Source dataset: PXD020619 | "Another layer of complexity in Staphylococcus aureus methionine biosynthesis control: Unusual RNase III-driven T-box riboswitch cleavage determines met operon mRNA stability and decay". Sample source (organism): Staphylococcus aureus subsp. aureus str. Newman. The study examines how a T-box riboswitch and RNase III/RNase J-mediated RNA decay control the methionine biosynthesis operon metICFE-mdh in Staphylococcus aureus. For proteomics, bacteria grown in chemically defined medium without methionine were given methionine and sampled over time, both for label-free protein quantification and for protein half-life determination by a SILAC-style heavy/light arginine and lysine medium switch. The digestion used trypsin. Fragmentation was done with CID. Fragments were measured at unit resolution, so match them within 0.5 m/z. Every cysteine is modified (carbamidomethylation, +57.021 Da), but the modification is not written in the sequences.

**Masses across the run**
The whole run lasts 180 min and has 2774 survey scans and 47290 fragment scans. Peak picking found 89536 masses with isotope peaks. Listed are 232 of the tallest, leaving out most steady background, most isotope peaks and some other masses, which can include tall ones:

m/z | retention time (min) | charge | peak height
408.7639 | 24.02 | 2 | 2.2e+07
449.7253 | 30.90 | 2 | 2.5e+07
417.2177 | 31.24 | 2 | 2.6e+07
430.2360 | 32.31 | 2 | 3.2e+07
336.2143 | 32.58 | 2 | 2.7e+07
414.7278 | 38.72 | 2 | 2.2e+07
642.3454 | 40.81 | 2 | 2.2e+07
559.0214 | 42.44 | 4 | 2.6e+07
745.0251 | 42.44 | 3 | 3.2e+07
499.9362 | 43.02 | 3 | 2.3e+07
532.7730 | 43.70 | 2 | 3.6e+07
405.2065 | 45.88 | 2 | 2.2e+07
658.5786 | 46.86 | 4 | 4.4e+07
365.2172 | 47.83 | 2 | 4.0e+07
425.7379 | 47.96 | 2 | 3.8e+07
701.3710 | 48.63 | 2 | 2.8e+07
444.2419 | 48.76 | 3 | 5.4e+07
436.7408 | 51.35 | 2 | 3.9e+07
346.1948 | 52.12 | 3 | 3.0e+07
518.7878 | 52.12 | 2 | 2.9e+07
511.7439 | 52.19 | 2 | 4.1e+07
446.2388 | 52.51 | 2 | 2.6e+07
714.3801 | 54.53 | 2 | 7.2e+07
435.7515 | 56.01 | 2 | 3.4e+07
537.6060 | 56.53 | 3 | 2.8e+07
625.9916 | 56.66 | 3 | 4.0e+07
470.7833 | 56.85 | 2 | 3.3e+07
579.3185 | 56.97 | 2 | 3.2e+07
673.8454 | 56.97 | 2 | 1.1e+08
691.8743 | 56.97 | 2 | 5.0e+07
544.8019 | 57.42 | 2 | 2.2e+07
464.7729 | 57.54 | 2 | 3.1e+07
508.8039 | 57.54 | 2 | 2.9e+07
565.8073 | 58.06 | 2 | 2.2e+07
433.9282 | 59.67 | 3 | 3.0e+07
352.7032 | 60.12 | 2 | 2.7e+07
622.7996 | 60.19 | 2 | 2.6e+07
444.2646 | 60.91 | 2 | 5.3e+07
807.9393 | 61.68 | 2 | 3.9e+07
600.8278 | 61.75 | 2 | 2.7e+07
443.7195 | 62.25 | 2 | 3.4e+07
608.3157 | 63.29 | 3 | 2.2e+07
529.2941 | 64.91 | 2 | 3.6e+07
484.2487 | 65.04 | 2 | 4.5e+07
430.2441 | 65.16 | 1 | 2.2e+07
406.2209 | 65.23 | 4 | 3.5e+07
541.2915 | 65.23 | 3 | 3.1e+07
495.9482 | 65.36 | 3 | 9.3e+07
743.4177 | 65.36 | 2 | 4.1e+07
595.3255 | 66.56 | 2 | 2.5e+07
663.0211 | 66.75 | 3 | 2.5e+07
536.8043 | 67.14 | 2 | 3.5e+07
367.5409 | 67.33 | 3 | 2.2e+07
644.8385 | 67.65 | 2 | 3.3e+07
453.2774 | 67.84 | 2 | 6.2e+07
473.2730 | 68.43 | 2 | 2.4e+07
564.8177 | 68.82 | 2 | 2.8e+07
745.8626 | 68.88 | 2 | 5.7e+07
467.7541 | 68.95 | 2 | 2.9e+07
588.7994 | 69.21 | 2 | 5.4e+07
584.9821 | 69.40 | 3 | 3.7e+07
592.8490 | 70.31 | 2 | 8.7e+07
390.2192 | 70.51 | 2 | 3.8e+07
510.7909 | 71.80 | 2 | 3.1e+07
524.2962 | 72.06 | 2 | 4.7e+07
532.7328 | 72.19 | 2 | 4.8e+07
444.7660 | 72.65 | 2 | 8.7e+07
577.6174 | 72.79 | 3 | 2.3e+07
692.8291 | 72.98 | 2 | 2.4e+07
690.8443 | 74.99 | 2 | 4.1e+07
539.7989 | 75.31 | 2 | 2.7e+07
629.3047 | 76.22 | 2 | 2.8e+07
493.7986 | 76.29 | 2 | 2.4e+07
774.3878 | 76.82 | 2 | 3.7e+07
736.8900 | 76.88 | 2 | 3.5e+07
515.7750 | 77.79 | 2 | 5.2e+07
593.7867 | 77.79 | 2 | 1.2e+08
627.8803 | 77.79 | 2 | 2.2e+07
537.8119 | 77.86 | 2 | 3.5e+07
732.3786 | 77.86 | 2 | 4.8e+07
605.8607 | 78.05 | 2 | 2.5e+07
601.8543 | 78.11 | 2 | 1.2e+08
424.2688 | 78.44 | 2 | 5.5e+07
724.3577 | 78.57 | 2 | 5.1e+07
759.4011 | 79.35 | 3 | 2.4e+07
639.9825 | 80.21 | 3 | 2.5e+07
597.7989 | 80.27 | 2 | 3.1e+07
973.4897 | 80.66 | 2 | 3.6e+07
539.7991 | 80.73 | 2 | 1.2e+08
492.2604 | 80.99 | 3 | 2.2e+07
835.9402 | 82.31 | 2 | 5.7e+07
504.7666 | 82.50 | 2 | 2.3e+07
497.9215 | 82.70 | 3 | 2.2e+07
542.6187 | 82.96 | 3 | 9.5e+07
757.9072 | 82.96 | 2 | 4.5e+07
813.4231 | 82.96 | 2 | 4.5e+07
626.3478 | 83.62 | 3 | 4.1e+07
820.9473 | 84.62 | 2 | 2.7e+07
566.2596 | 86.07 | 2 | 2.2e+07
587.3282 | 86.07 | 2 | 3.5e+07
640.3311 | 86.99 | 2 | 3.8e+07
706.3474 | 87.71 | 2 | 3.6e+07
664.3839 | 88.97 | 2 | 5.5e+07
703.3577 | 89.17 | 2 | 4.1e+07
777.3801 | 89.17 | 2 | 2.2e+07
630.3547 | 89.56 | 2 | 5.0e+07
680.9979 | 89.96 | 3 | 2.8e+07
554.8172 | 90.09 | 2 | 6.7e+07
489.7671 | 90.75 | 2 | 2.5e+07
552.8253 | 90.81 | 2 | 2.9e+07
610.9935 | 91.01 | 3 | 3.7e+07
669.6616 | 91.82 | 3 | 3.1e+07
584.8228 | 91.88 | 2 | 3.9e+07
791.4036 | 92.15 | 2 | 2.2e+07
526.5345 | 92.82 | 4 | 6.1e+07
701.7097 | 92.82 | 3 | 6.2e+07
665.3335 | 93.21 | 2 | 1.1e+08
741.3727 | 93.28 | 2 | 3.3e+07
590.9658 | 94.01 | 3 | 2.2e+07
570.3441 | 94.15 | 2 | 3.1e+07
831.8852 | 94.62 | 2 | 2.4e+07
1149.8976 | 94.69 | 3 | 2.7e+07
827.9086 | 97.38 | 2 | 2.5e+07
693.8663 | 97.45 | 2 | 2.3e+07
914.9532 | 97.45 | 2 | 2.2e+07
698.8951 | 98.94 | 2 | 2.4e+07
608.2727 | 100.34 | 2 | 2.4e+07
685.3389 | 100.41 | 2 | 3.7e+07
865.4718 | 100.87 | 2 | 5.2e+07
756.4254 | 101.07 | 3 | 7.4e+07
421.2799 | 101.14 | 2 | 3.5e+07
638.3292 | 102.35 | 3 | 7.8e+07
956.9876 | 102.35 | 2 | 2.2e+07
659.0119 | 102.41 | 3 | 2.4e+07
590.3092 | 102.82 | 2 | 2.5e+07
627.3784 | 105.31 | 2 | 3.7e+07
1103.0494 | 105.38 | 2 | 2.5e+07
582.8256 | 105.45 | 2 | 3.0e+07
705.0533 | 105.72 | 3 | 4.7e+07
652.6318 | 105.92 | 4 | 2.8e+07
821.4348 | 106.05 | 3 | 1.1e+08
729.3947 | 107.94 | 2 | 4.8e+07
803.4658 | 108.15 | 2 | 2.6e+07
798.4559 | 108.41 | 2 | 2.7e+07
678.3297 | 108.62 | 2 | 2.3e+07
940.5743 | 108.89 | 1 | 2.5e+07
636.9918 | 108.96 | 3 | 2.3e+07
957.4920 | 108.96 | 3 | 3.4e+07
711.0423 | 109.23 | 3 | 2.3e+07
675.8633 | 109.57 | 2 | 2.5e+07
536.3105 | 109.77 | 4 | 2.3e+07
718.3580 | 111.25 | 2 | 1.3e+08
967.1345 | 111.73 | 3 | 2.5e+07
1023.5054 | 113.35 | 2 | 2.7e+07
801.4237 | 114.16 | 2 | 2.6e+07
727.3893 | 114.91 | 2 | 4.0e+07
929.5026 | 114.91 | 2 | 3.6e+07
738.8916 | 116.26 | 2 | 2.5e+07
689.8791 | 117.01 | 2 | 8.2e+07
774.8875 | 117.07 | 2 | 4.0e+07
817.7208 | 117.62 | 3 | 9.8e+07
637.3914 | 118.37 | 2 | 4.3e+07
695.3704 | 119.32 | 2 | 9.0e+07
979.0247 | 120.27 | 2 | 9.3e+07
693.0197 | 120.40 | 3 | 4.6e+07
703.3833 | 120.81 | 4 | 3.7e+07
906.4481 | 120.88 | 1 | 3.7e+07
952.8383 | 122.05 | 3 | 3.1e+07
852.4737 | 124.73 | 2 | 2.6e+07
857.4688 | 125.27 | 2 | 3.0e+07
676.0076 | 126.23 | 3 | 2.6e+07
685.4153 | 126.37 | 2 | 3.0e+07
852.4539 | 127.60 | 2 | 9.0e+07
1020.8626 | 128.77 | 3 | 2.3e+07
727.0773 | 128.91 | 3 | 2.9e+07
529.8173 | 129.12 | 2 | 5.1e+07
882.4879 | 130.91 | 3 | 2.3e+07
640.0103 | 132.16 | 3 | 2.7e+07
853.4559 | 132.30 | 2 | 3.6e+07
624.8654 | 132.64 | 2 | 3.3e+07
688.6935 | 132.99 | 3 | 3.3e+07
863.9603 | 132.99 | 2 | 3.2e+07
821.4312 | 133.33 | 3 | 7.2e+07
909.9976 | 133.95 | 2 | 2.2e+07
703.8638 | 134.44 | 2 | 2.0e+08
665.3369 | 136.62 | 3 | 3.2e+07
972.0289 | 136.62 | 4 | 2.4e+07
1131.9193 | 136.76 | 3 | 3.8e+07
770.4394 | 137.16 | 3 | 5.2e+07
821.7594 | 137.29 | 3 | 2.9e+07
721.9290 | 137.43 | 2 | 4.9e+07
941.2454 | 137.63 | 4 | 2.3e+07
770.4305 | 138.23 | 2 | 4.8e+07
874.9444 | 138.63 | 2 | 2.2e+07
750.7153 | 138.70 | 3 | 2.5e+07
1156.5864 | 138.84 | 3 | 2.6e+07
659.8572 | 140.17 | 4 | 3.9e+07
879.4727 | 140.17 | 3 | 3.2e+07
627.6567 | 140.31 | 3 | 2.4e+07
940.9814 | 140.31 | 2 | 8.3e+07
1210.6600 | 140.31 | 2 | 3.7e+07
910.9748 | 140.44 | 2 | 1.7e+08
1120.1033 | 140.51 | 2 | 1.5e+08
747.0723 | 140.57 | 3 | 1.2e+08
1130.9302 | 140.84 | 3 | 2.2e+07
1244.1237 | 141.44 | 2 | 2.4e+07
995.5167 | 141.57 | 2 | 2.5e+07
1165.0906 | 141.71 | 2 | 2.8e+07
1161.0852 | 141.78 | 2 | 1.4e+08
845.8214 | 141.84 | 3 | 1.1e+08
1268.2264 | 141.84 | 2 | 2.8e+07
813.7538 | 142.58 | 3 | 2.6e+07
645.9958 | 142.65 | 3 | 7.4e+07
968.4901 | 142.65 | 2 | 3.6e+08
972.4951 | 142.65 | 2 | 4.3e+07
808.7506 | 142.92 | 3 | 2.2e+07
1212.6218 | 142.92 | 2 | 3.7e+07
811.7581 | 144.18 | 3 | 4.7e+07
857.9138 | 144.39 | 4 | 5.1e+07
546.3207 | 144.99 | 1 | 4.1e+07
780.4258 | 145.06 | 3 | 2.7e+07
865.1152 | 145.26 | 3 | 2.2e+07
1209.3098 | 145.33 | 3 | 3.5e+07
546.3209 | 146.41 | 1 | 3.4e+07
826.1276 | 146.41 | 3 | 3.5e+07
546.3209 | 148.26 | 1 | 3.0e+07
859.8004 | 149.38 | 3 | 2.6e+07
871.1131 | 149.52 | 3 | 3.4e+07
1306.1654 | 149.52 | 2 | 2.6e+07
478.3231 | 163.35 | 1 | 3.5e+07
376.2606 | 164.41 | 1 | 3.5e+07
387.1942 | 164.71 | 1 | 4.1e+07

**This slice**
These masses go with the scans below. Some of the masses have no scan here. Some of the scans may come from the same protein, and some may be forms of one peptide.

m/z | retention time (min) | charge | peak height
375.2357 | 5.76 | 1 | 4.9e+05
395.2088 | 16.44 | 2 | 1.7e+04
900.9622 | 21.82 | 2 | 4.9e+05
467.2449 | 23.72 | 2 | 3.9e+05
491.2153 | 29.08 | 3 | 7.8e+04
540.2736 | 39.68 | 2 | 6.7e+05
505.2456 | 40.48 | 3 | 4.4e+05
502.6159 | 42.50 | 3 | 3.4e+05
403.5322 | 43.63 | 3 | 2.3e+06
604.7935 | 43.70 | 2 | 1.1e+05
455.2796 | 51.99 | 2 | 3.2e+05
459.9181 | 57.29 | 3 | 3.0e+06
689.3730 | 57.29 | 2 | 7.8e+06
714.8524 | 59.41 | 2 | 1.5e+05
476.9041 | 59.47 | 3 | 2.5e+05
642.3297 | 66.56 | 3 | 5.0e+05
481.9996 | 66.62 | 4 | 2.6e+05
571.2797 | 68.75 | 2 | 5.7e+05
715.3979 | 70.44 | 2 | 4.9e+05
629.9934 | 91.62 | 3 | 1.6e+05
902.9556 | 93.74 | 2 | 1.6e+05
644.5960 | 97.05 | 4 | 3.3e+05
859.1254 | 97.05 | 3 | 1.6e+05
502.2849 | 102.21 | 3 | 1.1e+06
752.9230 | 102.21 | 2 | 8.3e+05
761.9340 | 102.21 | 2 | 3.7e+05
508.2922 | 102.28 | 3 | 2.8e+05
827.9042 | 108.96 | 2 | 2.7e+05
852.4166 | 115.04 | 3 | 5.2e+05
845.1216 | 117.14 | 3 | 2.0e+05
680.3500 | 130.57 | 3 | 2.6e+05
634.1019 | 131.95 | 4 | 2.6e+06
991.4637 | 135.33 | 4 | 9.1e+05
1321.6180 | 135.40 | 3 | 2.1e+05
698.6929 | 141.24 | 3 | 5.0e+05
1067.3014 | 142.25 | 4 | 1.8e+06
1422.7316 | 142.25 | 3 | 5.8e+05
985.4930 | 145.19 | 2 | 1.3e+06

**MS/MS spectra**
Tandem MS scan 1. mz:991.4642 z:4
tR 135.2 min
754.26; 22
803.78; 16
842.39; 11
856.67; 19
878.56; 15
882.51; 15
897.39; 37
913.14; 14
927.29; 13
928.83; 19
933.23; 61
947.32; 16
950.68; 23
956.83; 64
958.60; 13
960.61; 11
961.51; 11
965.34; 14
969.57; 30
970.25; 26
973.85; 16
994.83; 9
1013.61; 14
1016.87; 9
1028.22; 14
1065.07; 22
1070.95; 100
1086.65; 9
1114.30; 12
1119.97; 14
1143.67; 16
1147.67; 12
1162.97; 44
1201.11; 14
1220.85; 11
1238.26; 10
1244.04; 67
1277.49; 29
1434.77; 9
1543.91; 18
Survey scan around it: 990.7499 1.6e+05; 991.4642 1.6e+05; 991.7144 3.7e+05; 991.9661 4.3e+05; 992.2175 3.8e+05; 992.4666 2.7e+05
Candidates:
- EIVTSNHFNHQEFQIISGDQDIKDALTQFENETD - fairly high, 90%
Marked peaks: 754.26 y6, 882.51 y7, 970.25 y17++, 856.67 b14++, 913.14 b15++, 969.57 b16++, 1220.85 b21++, 933.23 b24+++, 956.83 b25+++, 1028.22 b27+++, 1070.95 b28+++, 1119.97 b29+++, 1244.04 b32+++, 1162.97 b30+++ or b20++, 1277.49 b22++ or b33+++

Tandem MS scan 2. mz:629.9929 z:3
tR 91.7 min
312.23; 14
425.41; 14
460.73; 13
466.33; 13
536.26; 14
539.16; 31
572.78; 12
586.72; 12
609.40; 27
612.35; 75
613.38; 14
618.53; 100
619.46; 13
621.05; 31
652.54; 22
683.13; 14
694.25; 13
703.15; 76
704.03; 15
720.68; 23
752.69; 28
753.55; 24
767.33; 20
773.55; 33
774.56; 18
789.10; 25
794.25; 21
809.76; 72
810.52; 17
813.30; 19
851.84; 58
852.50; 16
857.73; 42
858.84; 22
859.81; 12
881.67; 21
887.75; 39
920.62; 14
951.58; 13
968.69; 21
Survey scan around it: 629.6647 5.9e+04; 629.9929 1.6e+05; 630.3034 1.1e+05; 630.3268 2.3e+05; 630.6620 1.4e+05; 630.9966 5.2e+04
Candidates:
- RPLVCFFSNDLNIHR - high, 99%
Marked peaks: 312.23 y2, 425.41 y3, 539.16 y4, 652.54 y5, 767.33 y6, 881.67 y7, 968.69 y8, 466.33 b4, 773.55 b6, 920.62 b7, 460.73 b7++, 789.10 b13++, 857.73 b14++, 609.40 b5-NH3, 774.56 b6 iso1

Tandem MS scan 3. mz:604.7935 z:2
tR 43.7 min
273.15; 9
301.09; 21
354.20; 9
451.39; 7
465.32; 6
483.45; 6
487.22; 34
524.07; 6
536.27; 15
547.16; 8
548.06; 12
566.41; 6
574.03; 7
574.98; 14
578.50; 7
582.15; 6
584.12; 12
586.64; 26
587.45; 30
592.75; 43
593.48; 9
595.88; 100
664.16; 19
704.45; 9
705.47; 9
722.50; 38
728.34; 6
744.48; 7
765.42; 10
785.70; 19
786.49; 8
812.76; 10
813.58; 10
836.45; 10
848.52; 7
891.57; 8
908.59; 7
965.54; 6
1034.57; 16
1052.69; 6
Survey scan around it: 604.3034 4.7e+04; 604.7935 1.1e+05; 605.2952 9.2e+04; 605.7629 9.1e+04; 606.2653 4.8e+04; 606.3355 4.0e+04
Candidates:
- HYADDYLRR - high, 99%
Marked peaks: 722.50 y5, 908.59 y7, 536.27 y8++, 301.09 b2, 487.22 b4, 765.42 b6, 1034.57 b8, 704.45 y5-H2O, 891.57 y7-NH3, 354.20 b3-H2O, 273.15 a2, 595.88 p-H2O++

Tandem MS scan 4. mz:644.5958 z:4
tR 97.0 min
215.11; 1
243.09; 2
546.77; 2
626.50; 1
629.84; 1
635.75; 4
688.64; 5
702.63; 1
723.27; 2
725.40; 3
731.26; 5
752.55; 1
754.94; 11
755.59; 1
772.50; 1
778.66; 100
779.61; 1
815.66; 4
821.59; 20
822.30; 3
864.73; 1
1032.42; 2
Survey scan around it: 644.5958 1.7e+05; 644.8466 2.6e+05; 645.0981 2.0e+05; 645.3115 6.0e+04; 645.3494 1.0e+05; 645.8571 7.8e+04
Candidates:
- IEAAQYFDGK[+8.0142]GEIPR[+10.0083]EDVATVLK[+8.0142] - fairly high, 90%
Marked peaks: 546.77 y15+++, 688.64 y18+++, 754.94 y20+++, 778.66 y21+++, 821.59 y22+++, 243.09 b2

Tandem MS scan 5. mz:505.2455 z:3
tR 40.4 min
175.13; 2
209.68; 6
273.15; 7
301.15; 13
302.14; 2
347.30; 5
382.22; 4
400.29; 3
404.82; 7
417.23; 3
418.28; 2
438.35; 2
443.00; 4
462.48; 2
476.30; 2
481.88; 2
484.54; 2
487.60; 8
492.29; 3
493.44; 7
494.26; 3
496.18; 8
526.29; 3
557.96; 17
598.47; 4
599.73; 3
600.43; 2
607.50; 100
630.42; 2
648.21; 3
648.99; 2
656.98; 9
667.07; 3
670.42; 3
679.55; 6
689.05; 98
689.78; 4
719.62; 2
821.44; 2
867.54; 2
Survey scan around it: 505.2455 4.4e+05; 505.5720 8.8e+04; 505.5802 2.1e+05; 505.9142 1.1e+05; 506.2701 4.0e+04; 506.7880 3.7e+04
Candidates:
- HYVMVSTYDSRR - high, 99%
Marked peaks: 175.13 y1, 209.68 y3++, 443.00 y7++, 492.29 y8++, 557.96 y9++, 607.50 y10++, 689.05 y11++, 301.15 b2, 630.42 b5, 670.42 b11++, 382.22 b3-H2O, 273.15 a2

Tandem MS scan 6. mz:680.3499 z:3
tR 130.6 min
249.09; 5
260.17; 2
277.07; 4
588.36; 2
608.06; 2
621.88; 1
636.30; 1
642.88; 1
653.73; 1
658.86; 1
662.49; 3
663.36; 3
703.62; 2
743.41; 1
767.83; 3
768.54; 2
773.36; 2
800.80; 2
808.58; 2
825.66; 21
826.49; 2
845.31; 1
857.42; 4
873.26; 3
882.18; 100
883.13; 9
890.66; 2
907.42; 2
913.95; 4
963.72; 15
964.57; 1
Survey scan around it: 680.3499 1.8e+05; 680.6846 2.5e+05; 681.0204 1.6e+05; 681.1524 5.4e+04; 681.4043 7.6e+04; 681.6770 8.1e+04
Candidates:
- IYLDENELLKDFGNDIK - fairly high, 90%
Marked peaks: 767.83 y13++, 825.66 y14++, 882.18 y15++, 963.72 y16++, 277.07 b2, 249.09 a2

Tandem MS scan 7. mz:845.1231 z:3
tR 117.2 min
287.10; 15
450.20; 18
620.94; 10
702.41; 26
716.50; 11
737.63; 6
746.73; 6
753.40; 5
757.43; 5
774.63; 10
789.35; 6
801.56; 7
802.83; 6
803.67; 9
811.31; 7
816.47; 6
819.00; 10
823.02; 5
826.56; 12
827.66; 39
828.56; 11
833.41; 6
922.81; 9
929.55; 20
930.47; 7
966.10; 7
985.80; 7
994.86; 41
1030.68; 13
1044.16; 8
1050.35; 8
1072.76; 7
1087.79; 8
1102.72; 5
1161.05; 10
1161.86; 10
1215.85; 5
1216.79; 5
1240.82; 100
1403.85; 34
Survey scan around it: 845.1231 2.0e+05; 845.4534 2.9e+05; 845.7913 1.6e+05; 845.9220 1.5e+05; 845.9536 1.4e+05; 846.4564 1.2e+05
Candidates:
- VIFSVGSGGNTGADKTIIVDLDGAVK - fairly high, 90%
Marked peaks: 816.47 y8, 929.55 y9, 922.81 y19++, 966.10 y20++, 994.86 y21++, 1044.16 y22++, 1087.79 y23++, 1161.05 y24++, 774.63 y24+++, 746.73 b16++, 802.83 b17++, 930.47 y9 iso1

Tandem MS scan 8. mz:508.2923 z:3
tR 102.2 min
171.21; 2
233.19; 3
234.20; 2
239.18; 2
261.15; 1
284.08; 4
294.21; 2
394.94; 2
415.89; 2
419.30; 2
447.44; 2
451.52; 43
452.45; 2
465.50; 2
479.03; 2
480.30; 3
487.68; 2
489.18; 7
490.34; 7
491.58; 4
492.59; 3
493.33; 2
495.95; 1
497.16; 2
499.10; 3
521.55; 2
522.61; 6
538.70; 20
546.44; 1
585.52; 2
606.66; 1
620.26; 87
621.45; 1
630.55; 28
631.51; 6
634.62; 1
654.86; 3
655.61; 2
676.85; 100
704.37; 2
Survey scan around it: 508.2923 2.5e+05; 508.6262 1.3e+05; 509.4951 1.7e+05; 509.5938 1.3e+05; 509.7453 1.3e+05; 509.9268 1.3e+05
Candidates:
- GIIYVDEIDK[+8.0142]IAR[+10.0083] - fairly high, 95%
Marked peaks: 620.26 y5, 538.70 y9++, 676.85 y11++, 451.52 y11+++, 284.08 b3, 480.30 y8-H2O++, 621.45 y5 iso1

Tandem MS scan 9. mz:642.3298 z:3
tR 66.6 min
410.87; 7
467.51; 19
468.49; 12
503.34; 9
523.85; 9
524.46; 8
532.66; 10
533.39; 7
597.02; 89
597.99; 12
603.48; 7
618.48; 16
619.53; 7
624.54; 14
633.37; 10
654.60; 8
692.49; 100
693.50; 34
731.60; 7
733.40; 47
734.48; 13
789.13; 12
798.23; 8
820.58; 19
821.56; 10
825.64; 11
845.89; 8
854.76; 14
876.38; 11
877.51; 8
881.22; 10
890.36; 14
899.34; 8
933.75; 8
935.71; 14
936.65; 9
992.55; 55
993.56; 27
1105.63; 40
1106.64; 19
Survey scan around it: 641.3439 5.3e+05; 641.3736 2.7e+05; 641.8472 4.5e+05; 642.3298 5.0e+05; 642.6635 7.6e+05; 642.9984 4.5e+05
Candidates:
- RQAFDDSGDLKPYTIAK - high, 99%
Marked peaks: 692.49 y6, 820.58 y7, 933.75 y8, 467.51 y8++, 597.02 y11++, 654.60 y12++, 503.34 b4, 618.48 b5, 733.40 b6, 877.51 b8, 992.55 b9, 798.23 b14++, 532.66 b14+++, 854.76 b15++, 890.36 b16++, 789.13 b14-H2O++, 881.22 b16-H2O++, 1105.63 b10 or y10, 619.53 b5 iso1, 693.50 y6 iso1, 734.48 b6 iso1, 821.56 y7 iso1, 993.56 b9 iso1

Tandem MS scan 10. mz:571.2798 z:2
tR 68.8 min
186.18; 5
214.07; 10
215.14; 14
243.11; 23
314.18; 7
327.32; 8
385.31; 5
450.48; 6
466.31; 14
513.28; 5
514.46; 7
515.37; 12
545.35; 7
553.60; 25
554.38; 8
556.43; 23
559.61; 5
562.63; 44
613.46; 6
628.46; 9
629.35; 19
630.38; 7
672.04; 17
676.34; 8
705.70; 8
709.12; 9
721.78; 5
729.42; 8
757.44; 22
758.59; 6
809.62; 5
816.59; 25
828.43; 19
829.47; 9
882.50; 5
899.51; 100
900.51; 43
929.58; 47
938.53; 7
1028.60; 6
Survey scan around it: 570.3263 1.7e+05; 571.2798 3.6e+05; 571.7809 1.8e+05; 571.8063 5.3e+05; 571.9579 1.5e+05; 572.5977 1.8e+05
Candidates:
- IEAAQYFDGK - high, 99%
Marked peaks: 466.31 y4, 629.35 y5, 757.44 y6, 828.43 y7, 899.51 y8, 450.48 y8++, 1028.60 y9, 243.11 b2, 314.18 b3, 385.31 b4, 513.28 b5, 676.34 b6, 938.53 b8, 186.18 y2-H2O, 882.50 y8-NH3, 215.14 a2, 562.63 p-H2O++, 630.38 y5 iso1, 758.59 y6 iso1, 829.47 y7 iso1, 900.51 y8 iso1

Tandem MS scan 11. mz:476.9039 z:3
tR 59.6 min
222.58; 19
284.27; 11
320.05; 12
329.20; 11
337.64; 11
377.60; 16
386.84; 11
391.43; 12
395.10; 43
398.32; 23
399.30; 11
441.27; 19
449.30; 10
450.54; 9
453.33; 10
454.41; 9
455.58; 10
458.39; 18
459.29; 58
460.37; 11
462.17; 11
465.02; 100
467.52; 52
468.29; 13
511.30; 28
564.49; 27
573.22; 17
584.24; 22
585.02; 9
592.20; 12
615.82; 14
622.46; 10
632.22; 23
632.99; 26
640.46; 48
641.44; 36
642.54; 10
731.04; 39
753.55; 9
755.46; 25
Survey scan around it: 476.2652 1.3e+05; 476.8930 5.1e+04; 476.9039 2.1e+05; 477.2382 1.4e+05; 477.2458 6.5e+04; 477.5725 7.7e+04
Candidates:
- FK[+8.0142]FNEDEENLK[+8.0142] - high, 98%
Marked peaks: 511.30 y4, 640.46 y5, 755.46 y6, 284.27 b2, 337.64 b5++, 395.10 b6++

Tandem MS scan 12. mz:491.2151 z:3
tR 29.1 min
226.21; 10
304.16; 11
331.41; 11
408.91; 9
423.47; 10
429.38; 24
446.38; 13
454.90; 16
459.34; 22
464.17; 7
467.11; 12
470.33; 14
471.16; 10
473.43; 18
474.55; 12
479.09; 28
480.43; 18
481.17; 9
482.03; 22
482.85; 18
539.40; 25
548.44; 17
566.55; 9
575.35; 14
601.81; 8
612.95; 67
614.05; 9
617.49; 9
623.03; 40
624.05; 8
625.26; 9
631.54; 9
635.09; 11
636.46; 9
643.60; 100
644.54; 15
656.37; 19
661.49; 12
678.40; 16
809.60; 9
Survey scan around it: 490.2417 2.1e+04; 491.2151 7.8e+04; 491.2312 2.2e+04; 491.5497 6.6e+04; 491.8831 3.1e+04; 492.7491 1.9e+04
Candidates:
- CSFCGKDQDQVK - high, 99%
Marked peaks: 617.49 y5, 459.34 y8++, 539.40 y9++, 612.95 y10++, 656.37 y11++

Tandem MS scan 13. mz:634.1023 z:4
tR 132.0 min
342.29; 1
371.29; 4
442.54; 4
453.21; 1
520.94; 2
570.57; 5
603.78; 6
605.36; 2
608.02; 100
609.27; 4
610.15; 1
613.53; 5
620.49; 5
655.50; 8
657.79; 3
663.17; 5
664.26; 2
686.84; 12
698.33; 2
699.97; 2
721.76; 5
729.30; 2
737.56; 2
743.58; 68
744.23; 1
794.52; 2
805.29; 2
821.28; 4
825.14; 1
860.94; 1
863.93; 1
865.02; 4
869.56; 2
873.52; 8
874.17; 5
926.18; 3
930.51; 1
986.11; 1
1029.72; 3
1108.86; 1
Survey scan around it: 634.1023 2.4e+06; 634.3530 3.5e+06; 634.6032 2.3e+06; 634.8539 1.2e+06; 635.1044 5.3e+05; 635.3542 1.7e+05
Candidates: not identified

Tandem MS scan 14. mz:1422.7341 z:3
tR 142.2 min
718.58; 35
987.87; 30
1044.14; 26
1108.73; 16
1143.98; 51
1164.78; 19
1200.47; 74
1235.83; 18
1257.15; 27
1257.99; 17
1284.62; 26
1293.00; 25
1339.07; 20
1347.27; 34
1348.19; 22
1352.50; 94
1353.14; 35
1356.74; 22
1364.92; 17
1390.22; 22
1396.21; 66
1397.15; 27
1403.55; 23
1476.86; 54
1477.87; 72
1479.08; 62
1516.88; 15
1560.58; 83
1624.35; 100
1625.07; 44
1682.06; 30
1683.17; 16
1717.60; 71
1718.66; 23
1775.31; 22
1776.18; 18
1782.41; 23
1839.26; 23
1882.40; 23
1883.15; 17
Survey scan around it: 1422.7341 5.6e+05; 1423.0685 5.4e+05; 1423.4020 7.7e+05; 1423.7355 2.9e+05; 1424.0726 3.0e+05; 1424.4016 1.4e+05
Candidates:
- VIGFSSNEADKYDEQALLAQIRPEDLQAYGLIPEFIGR - fairly high, 90%
Marked peaks: 718.58 y6, 1164.78 y10, 1235.83 y11, 1476.86 y13, 987.87 y17++, 1044.14 y18++, 1143.98 y20++, 1200.47 y21++, 1257.15 y22++, 1356.74 y24++, 1882.40 y33++, 1352.50 y36+++, 1775.31 b32++, 1364.92 b37+++, 1624.35 y28++ or b29-H2O++

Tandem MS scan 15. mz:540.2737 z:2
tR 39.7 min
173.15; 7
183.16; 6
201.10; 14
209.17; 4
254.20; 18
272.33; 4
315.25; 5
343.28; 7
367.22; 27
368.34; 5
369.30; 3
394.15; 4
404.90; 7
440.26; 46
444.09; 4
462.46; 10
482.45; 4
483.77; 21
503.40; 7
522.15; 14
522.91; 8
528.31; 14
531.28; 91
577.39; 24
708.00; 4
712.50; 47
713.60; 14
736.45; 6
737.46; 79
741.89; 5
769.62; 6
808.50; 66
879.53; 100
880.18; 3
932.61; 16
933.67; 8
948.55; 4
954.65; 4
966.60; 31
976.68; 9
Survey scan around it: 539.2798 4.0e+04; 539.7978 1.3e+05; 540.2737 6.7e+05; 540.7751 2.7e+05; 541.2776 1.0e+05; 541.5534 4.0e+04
Candidates:
- LSAACDTTLK - high, 99%
Marked peaks: 462.46 y4, 577.39 y5, 737.46 y6, 808.50 y7, 404.90 y7++, 879.53 y8, 440.26 y8++, 966.60 y9, 483.77 y9++, 201.10 b2, 272.33 b3, 343.28 b4, 503.40 b5, 948.55 y9-H2O, 183.16 b2-H2O, 254.20 b3-H2O, 173.15 a2, 315.25 a4, 531.28 p-H2O++

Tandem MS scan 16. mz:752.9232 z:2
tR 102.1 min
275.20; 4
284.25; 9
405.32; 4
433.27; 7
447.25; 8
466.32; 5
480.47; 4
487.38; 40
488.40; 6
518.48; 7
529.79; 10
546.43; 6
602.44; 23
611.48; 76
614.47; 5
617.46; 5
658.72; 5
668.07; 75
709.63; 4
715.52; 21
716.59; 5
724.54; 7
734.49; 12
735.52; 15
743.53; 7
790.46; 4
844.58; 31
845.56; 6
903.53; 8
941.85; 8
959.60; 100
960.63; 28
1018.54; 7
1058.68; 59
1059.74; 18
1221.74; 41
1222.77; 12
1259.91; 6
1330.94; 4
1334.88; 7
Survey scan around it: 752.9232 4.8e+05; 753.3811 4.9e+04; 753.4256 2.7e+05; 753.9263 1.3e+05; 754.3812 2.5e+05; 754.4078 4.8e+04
Relative to scan 8, the neutral mass is about 18.02 Da lighter. Recurring here: scan 8's b3. Shifted by that mass, divided by the ion's charge: scan 8's y5 to 602.44, y9++ to 529.79, y11++ to 668.07.
Candidates:
- GIIYVDEIDKIAR - high, 99%
Marked peaks: 487.38 y4, 602.44 y5, 715.52 y6, 844.58 y7, 959.60 y8, 480.47 y8++, 1058.68 y9, 529.79 y9++, 1221.74 y10, 611.48 y10++, 1334.88 y11, 668.07 y11++, 724.54 y12++, 284.25 b3, 447.25 b4, 546.43 b5, 790.46 b7, 903.53 b8, 1018.54 b9, 1259.91 b11, 1330.94 b12, 518.48 a5, 488.40 y4 iso1, 716.59 y6 iso1, 845.56 y7 iso1, 960.63 y8 iso1, 1059.74 y9 iso1, 1222.77 y10 iso1

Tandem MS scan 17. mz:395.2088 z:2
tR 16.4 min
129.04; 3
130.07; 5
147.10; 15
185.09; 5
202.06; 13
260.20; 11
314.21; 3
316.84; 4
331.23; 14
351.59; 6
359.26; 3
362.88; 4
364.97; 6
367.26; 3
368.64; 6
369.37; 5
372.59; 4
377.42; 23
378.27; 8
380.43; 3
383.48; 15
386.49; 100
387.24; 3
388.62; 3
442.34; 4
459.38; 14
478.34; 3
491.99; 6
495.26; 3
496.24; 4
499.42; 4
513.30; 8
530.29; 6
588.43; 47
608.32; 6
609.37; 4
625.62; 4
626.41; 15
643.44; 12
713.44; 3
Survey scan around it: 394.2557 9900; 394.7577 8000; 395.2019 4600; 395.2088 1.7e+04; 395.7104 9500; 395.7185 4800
Candidates:
- SNEQALK - high, 99%
Marked peaks: 147.10 y1, 260.20 y2, 459.38 y4, 588.43 y5, 202.06 b2, 530.29 b5, 643.44 b6, 130.07 y1-NH3, 185.09 b2-NH3, 513.30 b5-NH3, 626.41 b6-NH3, 331.23 b3 or y3, 386.49 p-H2O++

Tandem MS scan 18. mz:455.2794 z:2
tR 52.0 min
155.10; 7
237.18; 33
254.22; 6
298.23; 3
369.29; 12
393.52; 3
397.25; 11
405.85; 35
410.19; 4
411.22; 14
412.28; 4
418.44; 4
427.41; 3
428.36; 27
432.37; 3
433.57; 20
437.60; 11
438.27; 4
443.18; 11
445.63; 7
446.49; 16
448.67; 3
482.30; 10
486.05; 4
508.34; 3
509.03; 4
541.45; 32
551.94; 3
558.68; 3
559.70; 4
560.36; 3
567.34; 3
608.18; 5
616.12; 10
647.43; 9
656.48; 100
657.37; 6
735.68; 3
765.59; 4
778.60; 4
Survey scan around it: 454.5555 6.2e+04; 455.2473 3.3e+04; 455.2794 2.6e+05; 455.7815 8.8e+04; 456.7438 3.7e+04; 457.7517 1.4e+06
Candidates:
- VGVLATPPR - fairly high, 95%
Marked peaks: 405.85 y8++, 254.22 y2-H2O, 369.29 y3 or b4, 541.45 y5 or b6, 446.49 p-H2O++

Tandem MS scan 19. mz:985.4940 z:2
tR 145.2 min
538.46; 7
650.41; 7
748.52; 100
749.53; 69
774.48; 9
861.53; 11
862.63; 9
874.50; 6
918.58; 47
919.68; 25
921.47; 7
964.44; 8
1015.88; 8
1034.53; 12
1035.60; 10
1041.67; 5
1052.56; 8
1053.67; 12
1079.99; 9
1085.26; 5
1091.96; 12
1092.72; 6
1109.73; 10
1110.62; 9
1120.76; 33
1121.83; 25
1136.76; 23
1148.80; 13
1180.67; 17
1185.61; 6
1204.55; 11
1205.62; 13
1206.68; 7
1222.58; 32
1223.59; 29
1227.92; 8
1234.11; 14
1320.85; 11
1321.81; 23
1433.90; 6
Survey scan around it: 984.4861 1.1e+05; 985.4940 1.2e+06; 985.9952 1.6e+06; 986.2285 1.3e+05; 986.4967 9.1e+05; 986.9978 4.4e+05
Candidates:
- DNCFISIMAGIPIDYIK - high, 99%
Marked peaks: 538.46 y4, 748.52 y6, 861.53 y7, 918.58 y8, 1120.76 y10, 1320.85 y12, 1433.90 y13, 650.41 b5, 1052.56 b9, 1109.73 b10, 1222.58 b11, 964.44 b8-NH3, 1034.53 b9-H2O, 1204.55 b11-H2O, 1205.62 b11-NH3, 919.68 y8 iso1, 1121.83 y10 iso1, 1206.68 b11-NH3 iso1, 1223.59 b11 iso1

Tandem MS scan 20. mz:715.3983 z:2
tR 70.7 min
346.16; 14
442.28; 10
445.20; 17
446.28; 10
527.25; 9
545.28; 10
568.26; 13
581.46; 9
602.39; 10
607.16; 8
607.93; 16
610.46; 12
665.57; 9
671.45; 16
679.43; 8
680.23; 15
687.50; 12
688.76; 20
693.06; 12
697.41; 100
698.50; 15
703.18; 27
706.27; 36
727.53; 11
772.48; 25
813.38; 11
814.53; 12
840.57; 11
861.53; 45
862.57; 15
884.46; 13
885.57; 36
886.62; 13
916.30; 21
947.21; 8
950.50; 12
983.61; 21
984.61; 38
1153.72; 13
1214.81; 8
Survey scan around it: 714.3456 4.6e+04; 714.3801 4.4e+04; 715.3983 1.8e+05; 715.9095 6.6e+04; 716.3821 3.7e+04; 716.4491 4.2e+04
Candidates: unassigned

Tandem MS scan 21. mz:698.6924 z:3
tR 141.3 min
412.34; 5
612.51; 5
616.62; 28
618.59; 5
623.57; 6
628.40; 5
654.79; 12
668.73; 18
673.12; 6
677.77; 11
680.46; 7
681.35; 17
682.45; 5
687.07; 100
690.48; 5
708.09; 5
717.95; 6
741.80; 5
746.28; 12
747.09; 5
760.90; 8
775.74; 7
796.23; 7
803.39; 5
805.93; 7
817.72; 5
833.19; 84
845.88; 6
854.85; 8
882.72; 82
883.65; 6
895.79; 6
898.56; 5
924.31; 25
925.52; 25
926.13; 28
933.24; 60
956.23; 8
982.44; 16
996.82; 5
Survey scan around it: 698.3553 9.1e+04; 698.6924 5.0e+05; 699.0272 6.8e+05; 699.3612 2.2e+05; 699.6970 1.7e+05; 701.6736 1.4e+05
Candidates:
- DNTVDDVIELSDKLYNLK - fairly high, 90%
Marked peaks: 668.73 y11++, 717.95 y12++, 833.19 y14++, 882.72 y15++, 933.24 y16++

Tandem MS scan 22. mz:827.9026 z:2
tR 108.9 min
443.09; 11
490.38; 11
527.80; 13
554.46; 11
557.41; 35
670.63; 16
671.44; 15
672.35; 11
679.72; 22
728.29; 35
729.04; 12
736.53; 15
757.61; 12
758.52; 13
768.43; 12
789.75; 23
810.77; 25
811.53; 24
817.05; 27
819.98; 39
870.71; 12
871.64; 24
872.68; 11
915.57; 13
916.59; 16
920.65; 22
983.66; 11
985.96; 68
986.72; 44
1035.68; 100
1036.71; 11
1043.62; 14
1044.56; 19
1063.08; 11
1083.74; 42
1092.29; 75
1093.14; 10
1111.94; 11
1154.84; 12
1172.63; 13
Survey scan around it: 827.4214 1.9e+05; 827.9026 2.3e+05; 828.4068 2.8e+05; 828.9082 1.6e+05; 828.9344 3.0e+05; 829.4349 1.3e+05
Candidates:
- ALIWQQFDYNNSR - fairly high, 90%
Marked peaks: 490.38 y4, 768.43 y6, 915.57 y7, 1043.62 y8

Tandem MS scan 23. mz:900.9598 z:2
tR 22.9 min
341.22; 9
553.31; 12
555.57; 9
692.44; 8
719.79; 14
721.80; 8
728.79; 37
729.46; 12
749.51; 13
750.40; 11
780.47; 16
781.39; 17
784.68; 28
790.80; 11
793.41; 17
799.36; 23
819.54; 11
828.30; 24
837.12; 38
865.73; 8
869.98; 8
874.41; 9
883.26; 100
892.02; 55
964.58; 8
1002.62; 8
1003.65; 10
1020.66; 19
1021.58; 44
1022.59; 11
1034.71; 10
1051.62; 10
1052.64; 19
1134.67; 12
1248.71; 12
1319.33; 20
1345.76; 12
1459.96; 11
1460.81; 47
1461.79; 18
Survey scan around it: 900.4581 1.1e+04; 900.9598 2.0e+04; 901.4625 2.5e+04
Candidates: no confident match

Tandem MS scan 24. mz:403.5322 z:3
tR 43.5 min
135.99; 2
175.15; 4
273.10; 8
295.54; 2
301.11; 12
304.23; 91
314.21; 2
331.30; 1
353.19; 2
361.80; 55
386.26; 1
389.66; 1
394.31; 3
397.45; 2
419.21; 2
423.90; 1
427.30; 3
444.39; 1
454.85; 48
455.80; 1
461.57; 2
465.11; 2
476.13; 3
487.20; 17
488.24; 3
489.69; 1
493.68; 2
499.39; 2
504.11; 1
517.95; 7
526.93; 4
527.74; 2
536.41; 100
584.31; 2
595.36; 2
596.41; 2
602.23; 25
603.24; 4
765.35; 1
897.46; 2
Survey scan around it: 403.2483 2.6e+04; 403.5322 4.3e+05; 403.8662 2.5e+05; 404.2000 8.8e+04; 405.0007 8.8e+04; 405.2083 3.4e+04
Same neutral mass as scan 3, at another charge and at about the same time. Recurring here: scan 3's b2, b4 and y8++.
Candidates:
- HYADDYLRR - high, 99%
Marked peaks: 175.15 y1, 304.23 y4++, 361.80 y5++, 454.85 y7++, 536.41 y8++, 301.11 b2, 487.20 b4, 602.23 b5, 517.95 b8++, 427.30 y3-NH3, 273.10 a2, 488.24 b4 iso1, 603.24 b5 iso1

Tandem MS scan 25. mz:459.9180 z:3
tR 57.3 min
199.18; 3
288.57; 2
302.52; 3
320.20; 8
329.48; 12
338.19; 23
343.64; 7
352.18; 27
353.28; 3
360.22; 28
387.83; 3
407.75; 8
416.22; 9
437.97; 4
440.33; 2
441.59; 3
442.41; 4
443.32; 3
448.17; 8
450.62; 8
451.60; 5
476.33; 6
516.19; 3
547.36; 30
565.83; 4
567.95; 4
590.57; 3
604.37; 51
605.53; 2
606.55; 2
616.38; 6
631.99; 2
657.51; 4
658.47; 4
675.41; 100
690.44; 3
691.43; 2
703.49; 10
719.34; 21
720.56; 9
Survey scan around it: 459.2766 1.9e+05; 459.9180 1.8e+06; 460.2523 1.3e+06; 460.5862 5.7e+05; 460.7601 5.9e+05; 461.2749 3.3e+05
Candidates:
- DKVNFVQAEVTK - high, 99%
Marked peaks: 476.33 y4, 547.36 y5, 675.41 y6, 338.19 y6++, 387.83 y7++, 567.95 y10++, 631.99 y11++, 604.37 b5, 703.49 b6, 352.18 b6++, 416.22 b7++, 565.83 b10++, 616.38 b11++, 329.48 y6-H2O++, 605.53 b5 iso1

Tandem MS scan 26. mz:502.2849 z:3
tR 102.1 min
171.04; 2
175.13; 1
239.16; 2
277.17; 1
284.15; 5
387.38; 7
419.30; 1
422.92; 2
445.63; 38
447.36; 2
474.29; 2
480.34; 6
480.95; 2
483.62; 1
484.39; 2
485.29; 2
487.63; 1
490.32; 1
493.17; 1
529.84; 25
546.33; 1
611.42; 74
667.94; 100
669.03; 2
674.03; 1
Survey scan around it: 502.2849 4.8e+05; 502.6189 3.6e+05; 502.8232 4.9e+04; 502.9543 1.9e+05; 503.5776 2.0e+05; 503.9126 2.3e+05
The same neutral mass as scan 16, in a different charge state and at about the same time. The peaks in common include scan 16's b3, y8++, y9++, y10++ and y11++.
Candidates:
- GIIYVDEIDKIAR - high, 99%
Marked peaks: 480.34 y8++, 529.84 y9++, 611.42 y10++, 667.94 y11++, 445.63 y11+++, 284.15 b3

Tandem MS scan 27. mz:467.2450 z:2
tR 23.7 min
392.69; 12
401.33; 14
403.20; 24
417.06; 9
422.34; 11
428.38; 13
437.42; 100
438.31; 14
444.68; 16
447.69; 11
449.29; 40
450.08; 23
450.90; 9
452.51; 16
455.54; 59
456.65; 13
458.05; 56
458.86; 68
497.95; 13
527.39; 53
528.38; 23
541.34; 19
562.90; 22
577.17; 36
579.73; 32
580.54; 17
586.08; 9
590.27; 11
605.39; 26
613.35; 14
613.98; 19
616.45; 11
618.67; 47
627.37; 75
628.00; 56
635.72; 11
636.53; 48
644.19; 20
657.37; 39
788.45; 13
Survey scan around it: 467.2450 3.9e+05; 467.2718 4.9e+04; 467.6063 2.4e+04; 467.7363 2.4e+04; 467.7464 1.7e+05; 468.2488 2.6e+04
Candidates: unidentified

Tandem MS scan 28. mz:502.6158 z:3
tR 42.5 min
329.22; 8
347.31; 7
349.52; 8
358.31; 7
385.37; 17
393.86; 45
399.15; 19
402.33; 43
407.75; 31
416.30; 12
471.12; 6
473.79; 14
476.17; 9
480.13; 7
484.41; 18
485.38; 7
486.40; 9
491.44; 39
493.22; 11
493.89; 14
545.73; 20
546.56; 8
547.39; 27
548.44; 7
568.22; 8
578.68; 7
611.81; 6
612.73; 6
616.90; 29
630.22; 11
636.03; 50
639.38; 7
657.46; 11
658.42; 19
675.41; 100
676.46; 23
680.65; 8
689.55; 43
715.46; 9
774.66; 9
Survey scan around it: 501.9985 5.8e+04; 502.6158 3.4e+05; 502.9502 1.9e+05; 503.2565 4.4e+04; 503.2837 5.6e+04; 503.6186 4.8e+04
Against scan 25, the neutral mass is about 128.09 Da heavier. Recurring here: scan 25's y4, y5 and y6. Moved by the same mass, divided by the ion's charge: that scan's b6++ to 416.30 (b7++ here), b10++ to 630.22 (b11++ here).
Candidates:
- KDKVNFVQAEVTK - high, 99%
Marked peaks: 347.31 y3, 476.17 y4, 547.39 y5, 675.41 y6, 774.66 y7, 689.55 y12++, 416.30 b7++, 630.22 b11++, 680.65 b12++ or y12-H2O++, 548.44 y5 iso1, 676.46 y6 iso1

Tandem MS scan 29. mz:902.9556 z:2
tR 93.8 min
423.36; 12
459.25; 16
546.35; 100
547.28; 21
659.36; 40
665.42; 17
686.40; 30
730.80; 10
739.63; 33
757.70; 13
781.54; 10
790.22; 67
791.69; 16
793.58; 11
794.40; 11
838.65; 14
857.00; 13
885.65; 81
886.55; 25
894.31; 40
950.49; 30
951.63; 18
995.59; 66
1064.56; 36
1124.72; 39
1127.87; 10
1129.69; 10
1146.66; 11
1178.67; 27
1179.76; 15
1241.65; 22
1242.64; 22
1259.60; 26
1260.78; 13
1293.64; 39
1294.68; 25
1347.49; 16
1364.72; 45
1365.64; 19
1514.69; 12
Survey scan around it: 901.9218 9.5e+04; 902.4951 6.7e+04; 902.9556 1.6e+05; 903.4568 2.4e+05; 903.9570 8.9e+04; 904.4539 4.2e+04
Candidates:
- LITIADNNCMISNAVR - high, 99%
Marked peaks: 459.25 y4, 546.35 y5, 659.36 y6, 950.49 y8, 1064.56 y9, 1178.67 y10, 1293.64 y11, 1364.72 y12, 739.63 y13++, 1146.66 b10, 1259.60 b11, 423.36 b4-H2O, 1129.69 b10-NH3, 1241.65 b11-H2O, 1242.64 b11-NH3, 1514.69 b14-NH3, 790.22 y7 or y14++, 894.31 p-H2O++, 547.28 y5 iso1, 951.63 y8 iso1, 1179.76 y10 iso1, 1260.78 b11 iso1, 1294.68 y11 iso1, 1365.64 y12 iso1

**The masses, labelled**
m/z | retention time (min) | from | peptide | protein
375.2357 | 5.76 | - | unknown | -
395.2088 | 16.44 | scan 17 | SNEQALK | proC
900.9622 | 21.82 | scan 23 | unknown | -
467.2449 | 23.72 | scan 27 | unknown | -
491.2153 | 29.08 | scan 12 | CSFCGKDQDQVK | clpX
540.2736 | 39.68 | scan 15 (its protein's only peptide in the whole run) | LSAACDTTLK | xseB (rests on one peptide)
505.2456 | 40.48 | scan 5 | HYVMVSTYDSRR | Uncharacterized protein (A0A0H3KI18)
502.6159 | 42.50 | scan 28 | KDKVNFVQAEVTK | SAV0941
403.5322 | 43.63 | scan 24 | HYADDYLRR | Uncharacterized protein (A0A0H3KI18)
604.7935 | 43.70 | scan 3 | HYADDYLRR | Uncharacterized protein (A0A0H3KI18)
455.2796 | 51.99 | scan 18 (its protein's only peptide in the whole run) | VGVLATPPR | MerR family transcriptional regulator (A0AA40JQN9) (rests on one peptide)
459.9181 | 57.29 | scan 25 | DKVNFVQAEVTK | SAV0941
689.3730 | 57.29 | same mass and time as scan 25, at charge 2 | DKVNFVQAEVTK | SAV0941
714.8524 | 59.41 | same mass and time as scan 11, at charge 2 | FK[+8.0142]FNEDEENLK[+8.0142] | clpX
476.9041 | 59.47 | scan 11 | FK[+8.0142]FNEDEENLK[+8.0142] | clpX
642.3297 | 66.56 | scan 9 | RQAFDDSGDLKPYTIAK | Uncharacterized protein (A0A0H3KI18)
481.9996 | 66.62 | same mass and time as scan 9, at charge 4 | RQAFDDSGDLKPYTIAK | Uncharacterized protein (A0A0H3KI18)
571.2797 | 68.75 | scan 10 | IEAAQYFDGK | Uncharacterized protein (A0A0H3KI18)
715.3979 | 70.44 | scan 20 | unknown | -
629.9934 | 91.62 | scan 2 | RPLVCFFSNDLNIHR | Uncharacterized protein (A0A0H3K8U2)
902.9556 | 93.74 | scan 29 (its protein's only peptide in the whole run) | LITIADNNCMISNAVR | Osmotic stress-related protein (A0A0H3K8S0) (rests on one peptide)
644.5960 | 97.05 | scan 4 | IEAAQYFDGK[+8.0142]GEIPR[+10.0083]EDVATVLK[+8.0142] | Uncharacterized protein (A0A0H3KI18)
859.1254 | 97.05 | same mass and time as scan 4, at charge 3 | IEAAQYFDGK[+8.0142]GEIPR[+10.0083]EDVATVLK[+8.0142] | Uncharacterized protein (A0A0H3KI18)
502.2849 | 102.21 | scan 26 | GIIYVDEIDKIAR | clpX
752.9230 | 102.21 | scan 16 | GIIYVDEIDKIAR | clpX
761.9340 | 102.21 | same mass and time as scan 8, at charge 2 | GIIYVDEIDK[+8.0142]IAR[+10.0083] | clpX
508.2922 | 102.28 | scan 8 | GIIYVDEIDK[+8.0142]IAR[+10.0083] | clpX
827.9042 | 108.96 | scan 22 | ALIWQQFDYNNSR | rlp
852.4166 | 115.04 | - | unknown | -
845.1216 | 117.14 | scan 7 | VIFSVGSGGNTGADKTIIVDLDGAVK | Uncharacterized protein (A0A0H3KI18)
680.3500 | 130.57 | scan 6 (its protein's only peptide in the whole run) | IYLDENELLKDFGNDIK | truA (rests on one peptide)
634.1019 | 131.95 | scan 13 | unknown | -
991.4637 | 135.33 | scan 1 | EIVTSNHFNHQEFQIISGDQDIKDALTQFENETD | Uncharacterized protein (A0A0H3KI18)
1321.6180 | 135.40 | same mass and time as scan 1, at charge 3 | EIVTSNHFNHQEFQIISGDQDIKDALTQFENETD | Uncharacterized protein (A0A0H3KI18)
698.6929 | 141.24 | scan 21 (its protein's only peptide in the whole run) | DNTVDDVIELSDKLYNLK | Uncharacterized protein (A0A0H3KCU1) (rests on one peptide)
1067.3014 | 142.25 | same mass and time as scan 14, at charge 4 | VIGFSSNEADKYDEQALLAQIRPEDLQAYGLIPEFIGR | clpX
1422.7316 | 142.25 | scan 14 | VIGFSSNEADKYDEQALLAQIRPEDLQAYGLIPEFIGR | clpX
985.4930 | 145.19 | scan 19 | DNCFISIMAGIPIDYIK | proC

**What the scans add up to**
- Scans 1, 3, 4, 5, 7, 9, 10 and 24: 7 peptides of Uncharacterized protein (NWMN_2048, A0A0H3KI18). These scans cover residues 70-95, 107-143 and 165-221 of its 221 residues.
- Scans 8, 11, 12, 14, 16 and 26: 4 peptides of ATP-dependent Clp protease ATP-binding subunit ClpX (clpX, A6QHK8). These scans cover residues 2-24, 177-189 and 264-301 of its 420 residues.
- Scans 17 and 19: 2 peptides of Pyrroline-5-carboxylate reductase (proC, Q99TZ0). These scans cover residues 36-42 and 89-105 of its 271 residues.
- Scans 25 and 28: 2 peptides of Type II NADH:quinone oxidoreductase (SAV0941, Q99VE0). These scans cover residues 73-85 of its 402 residues.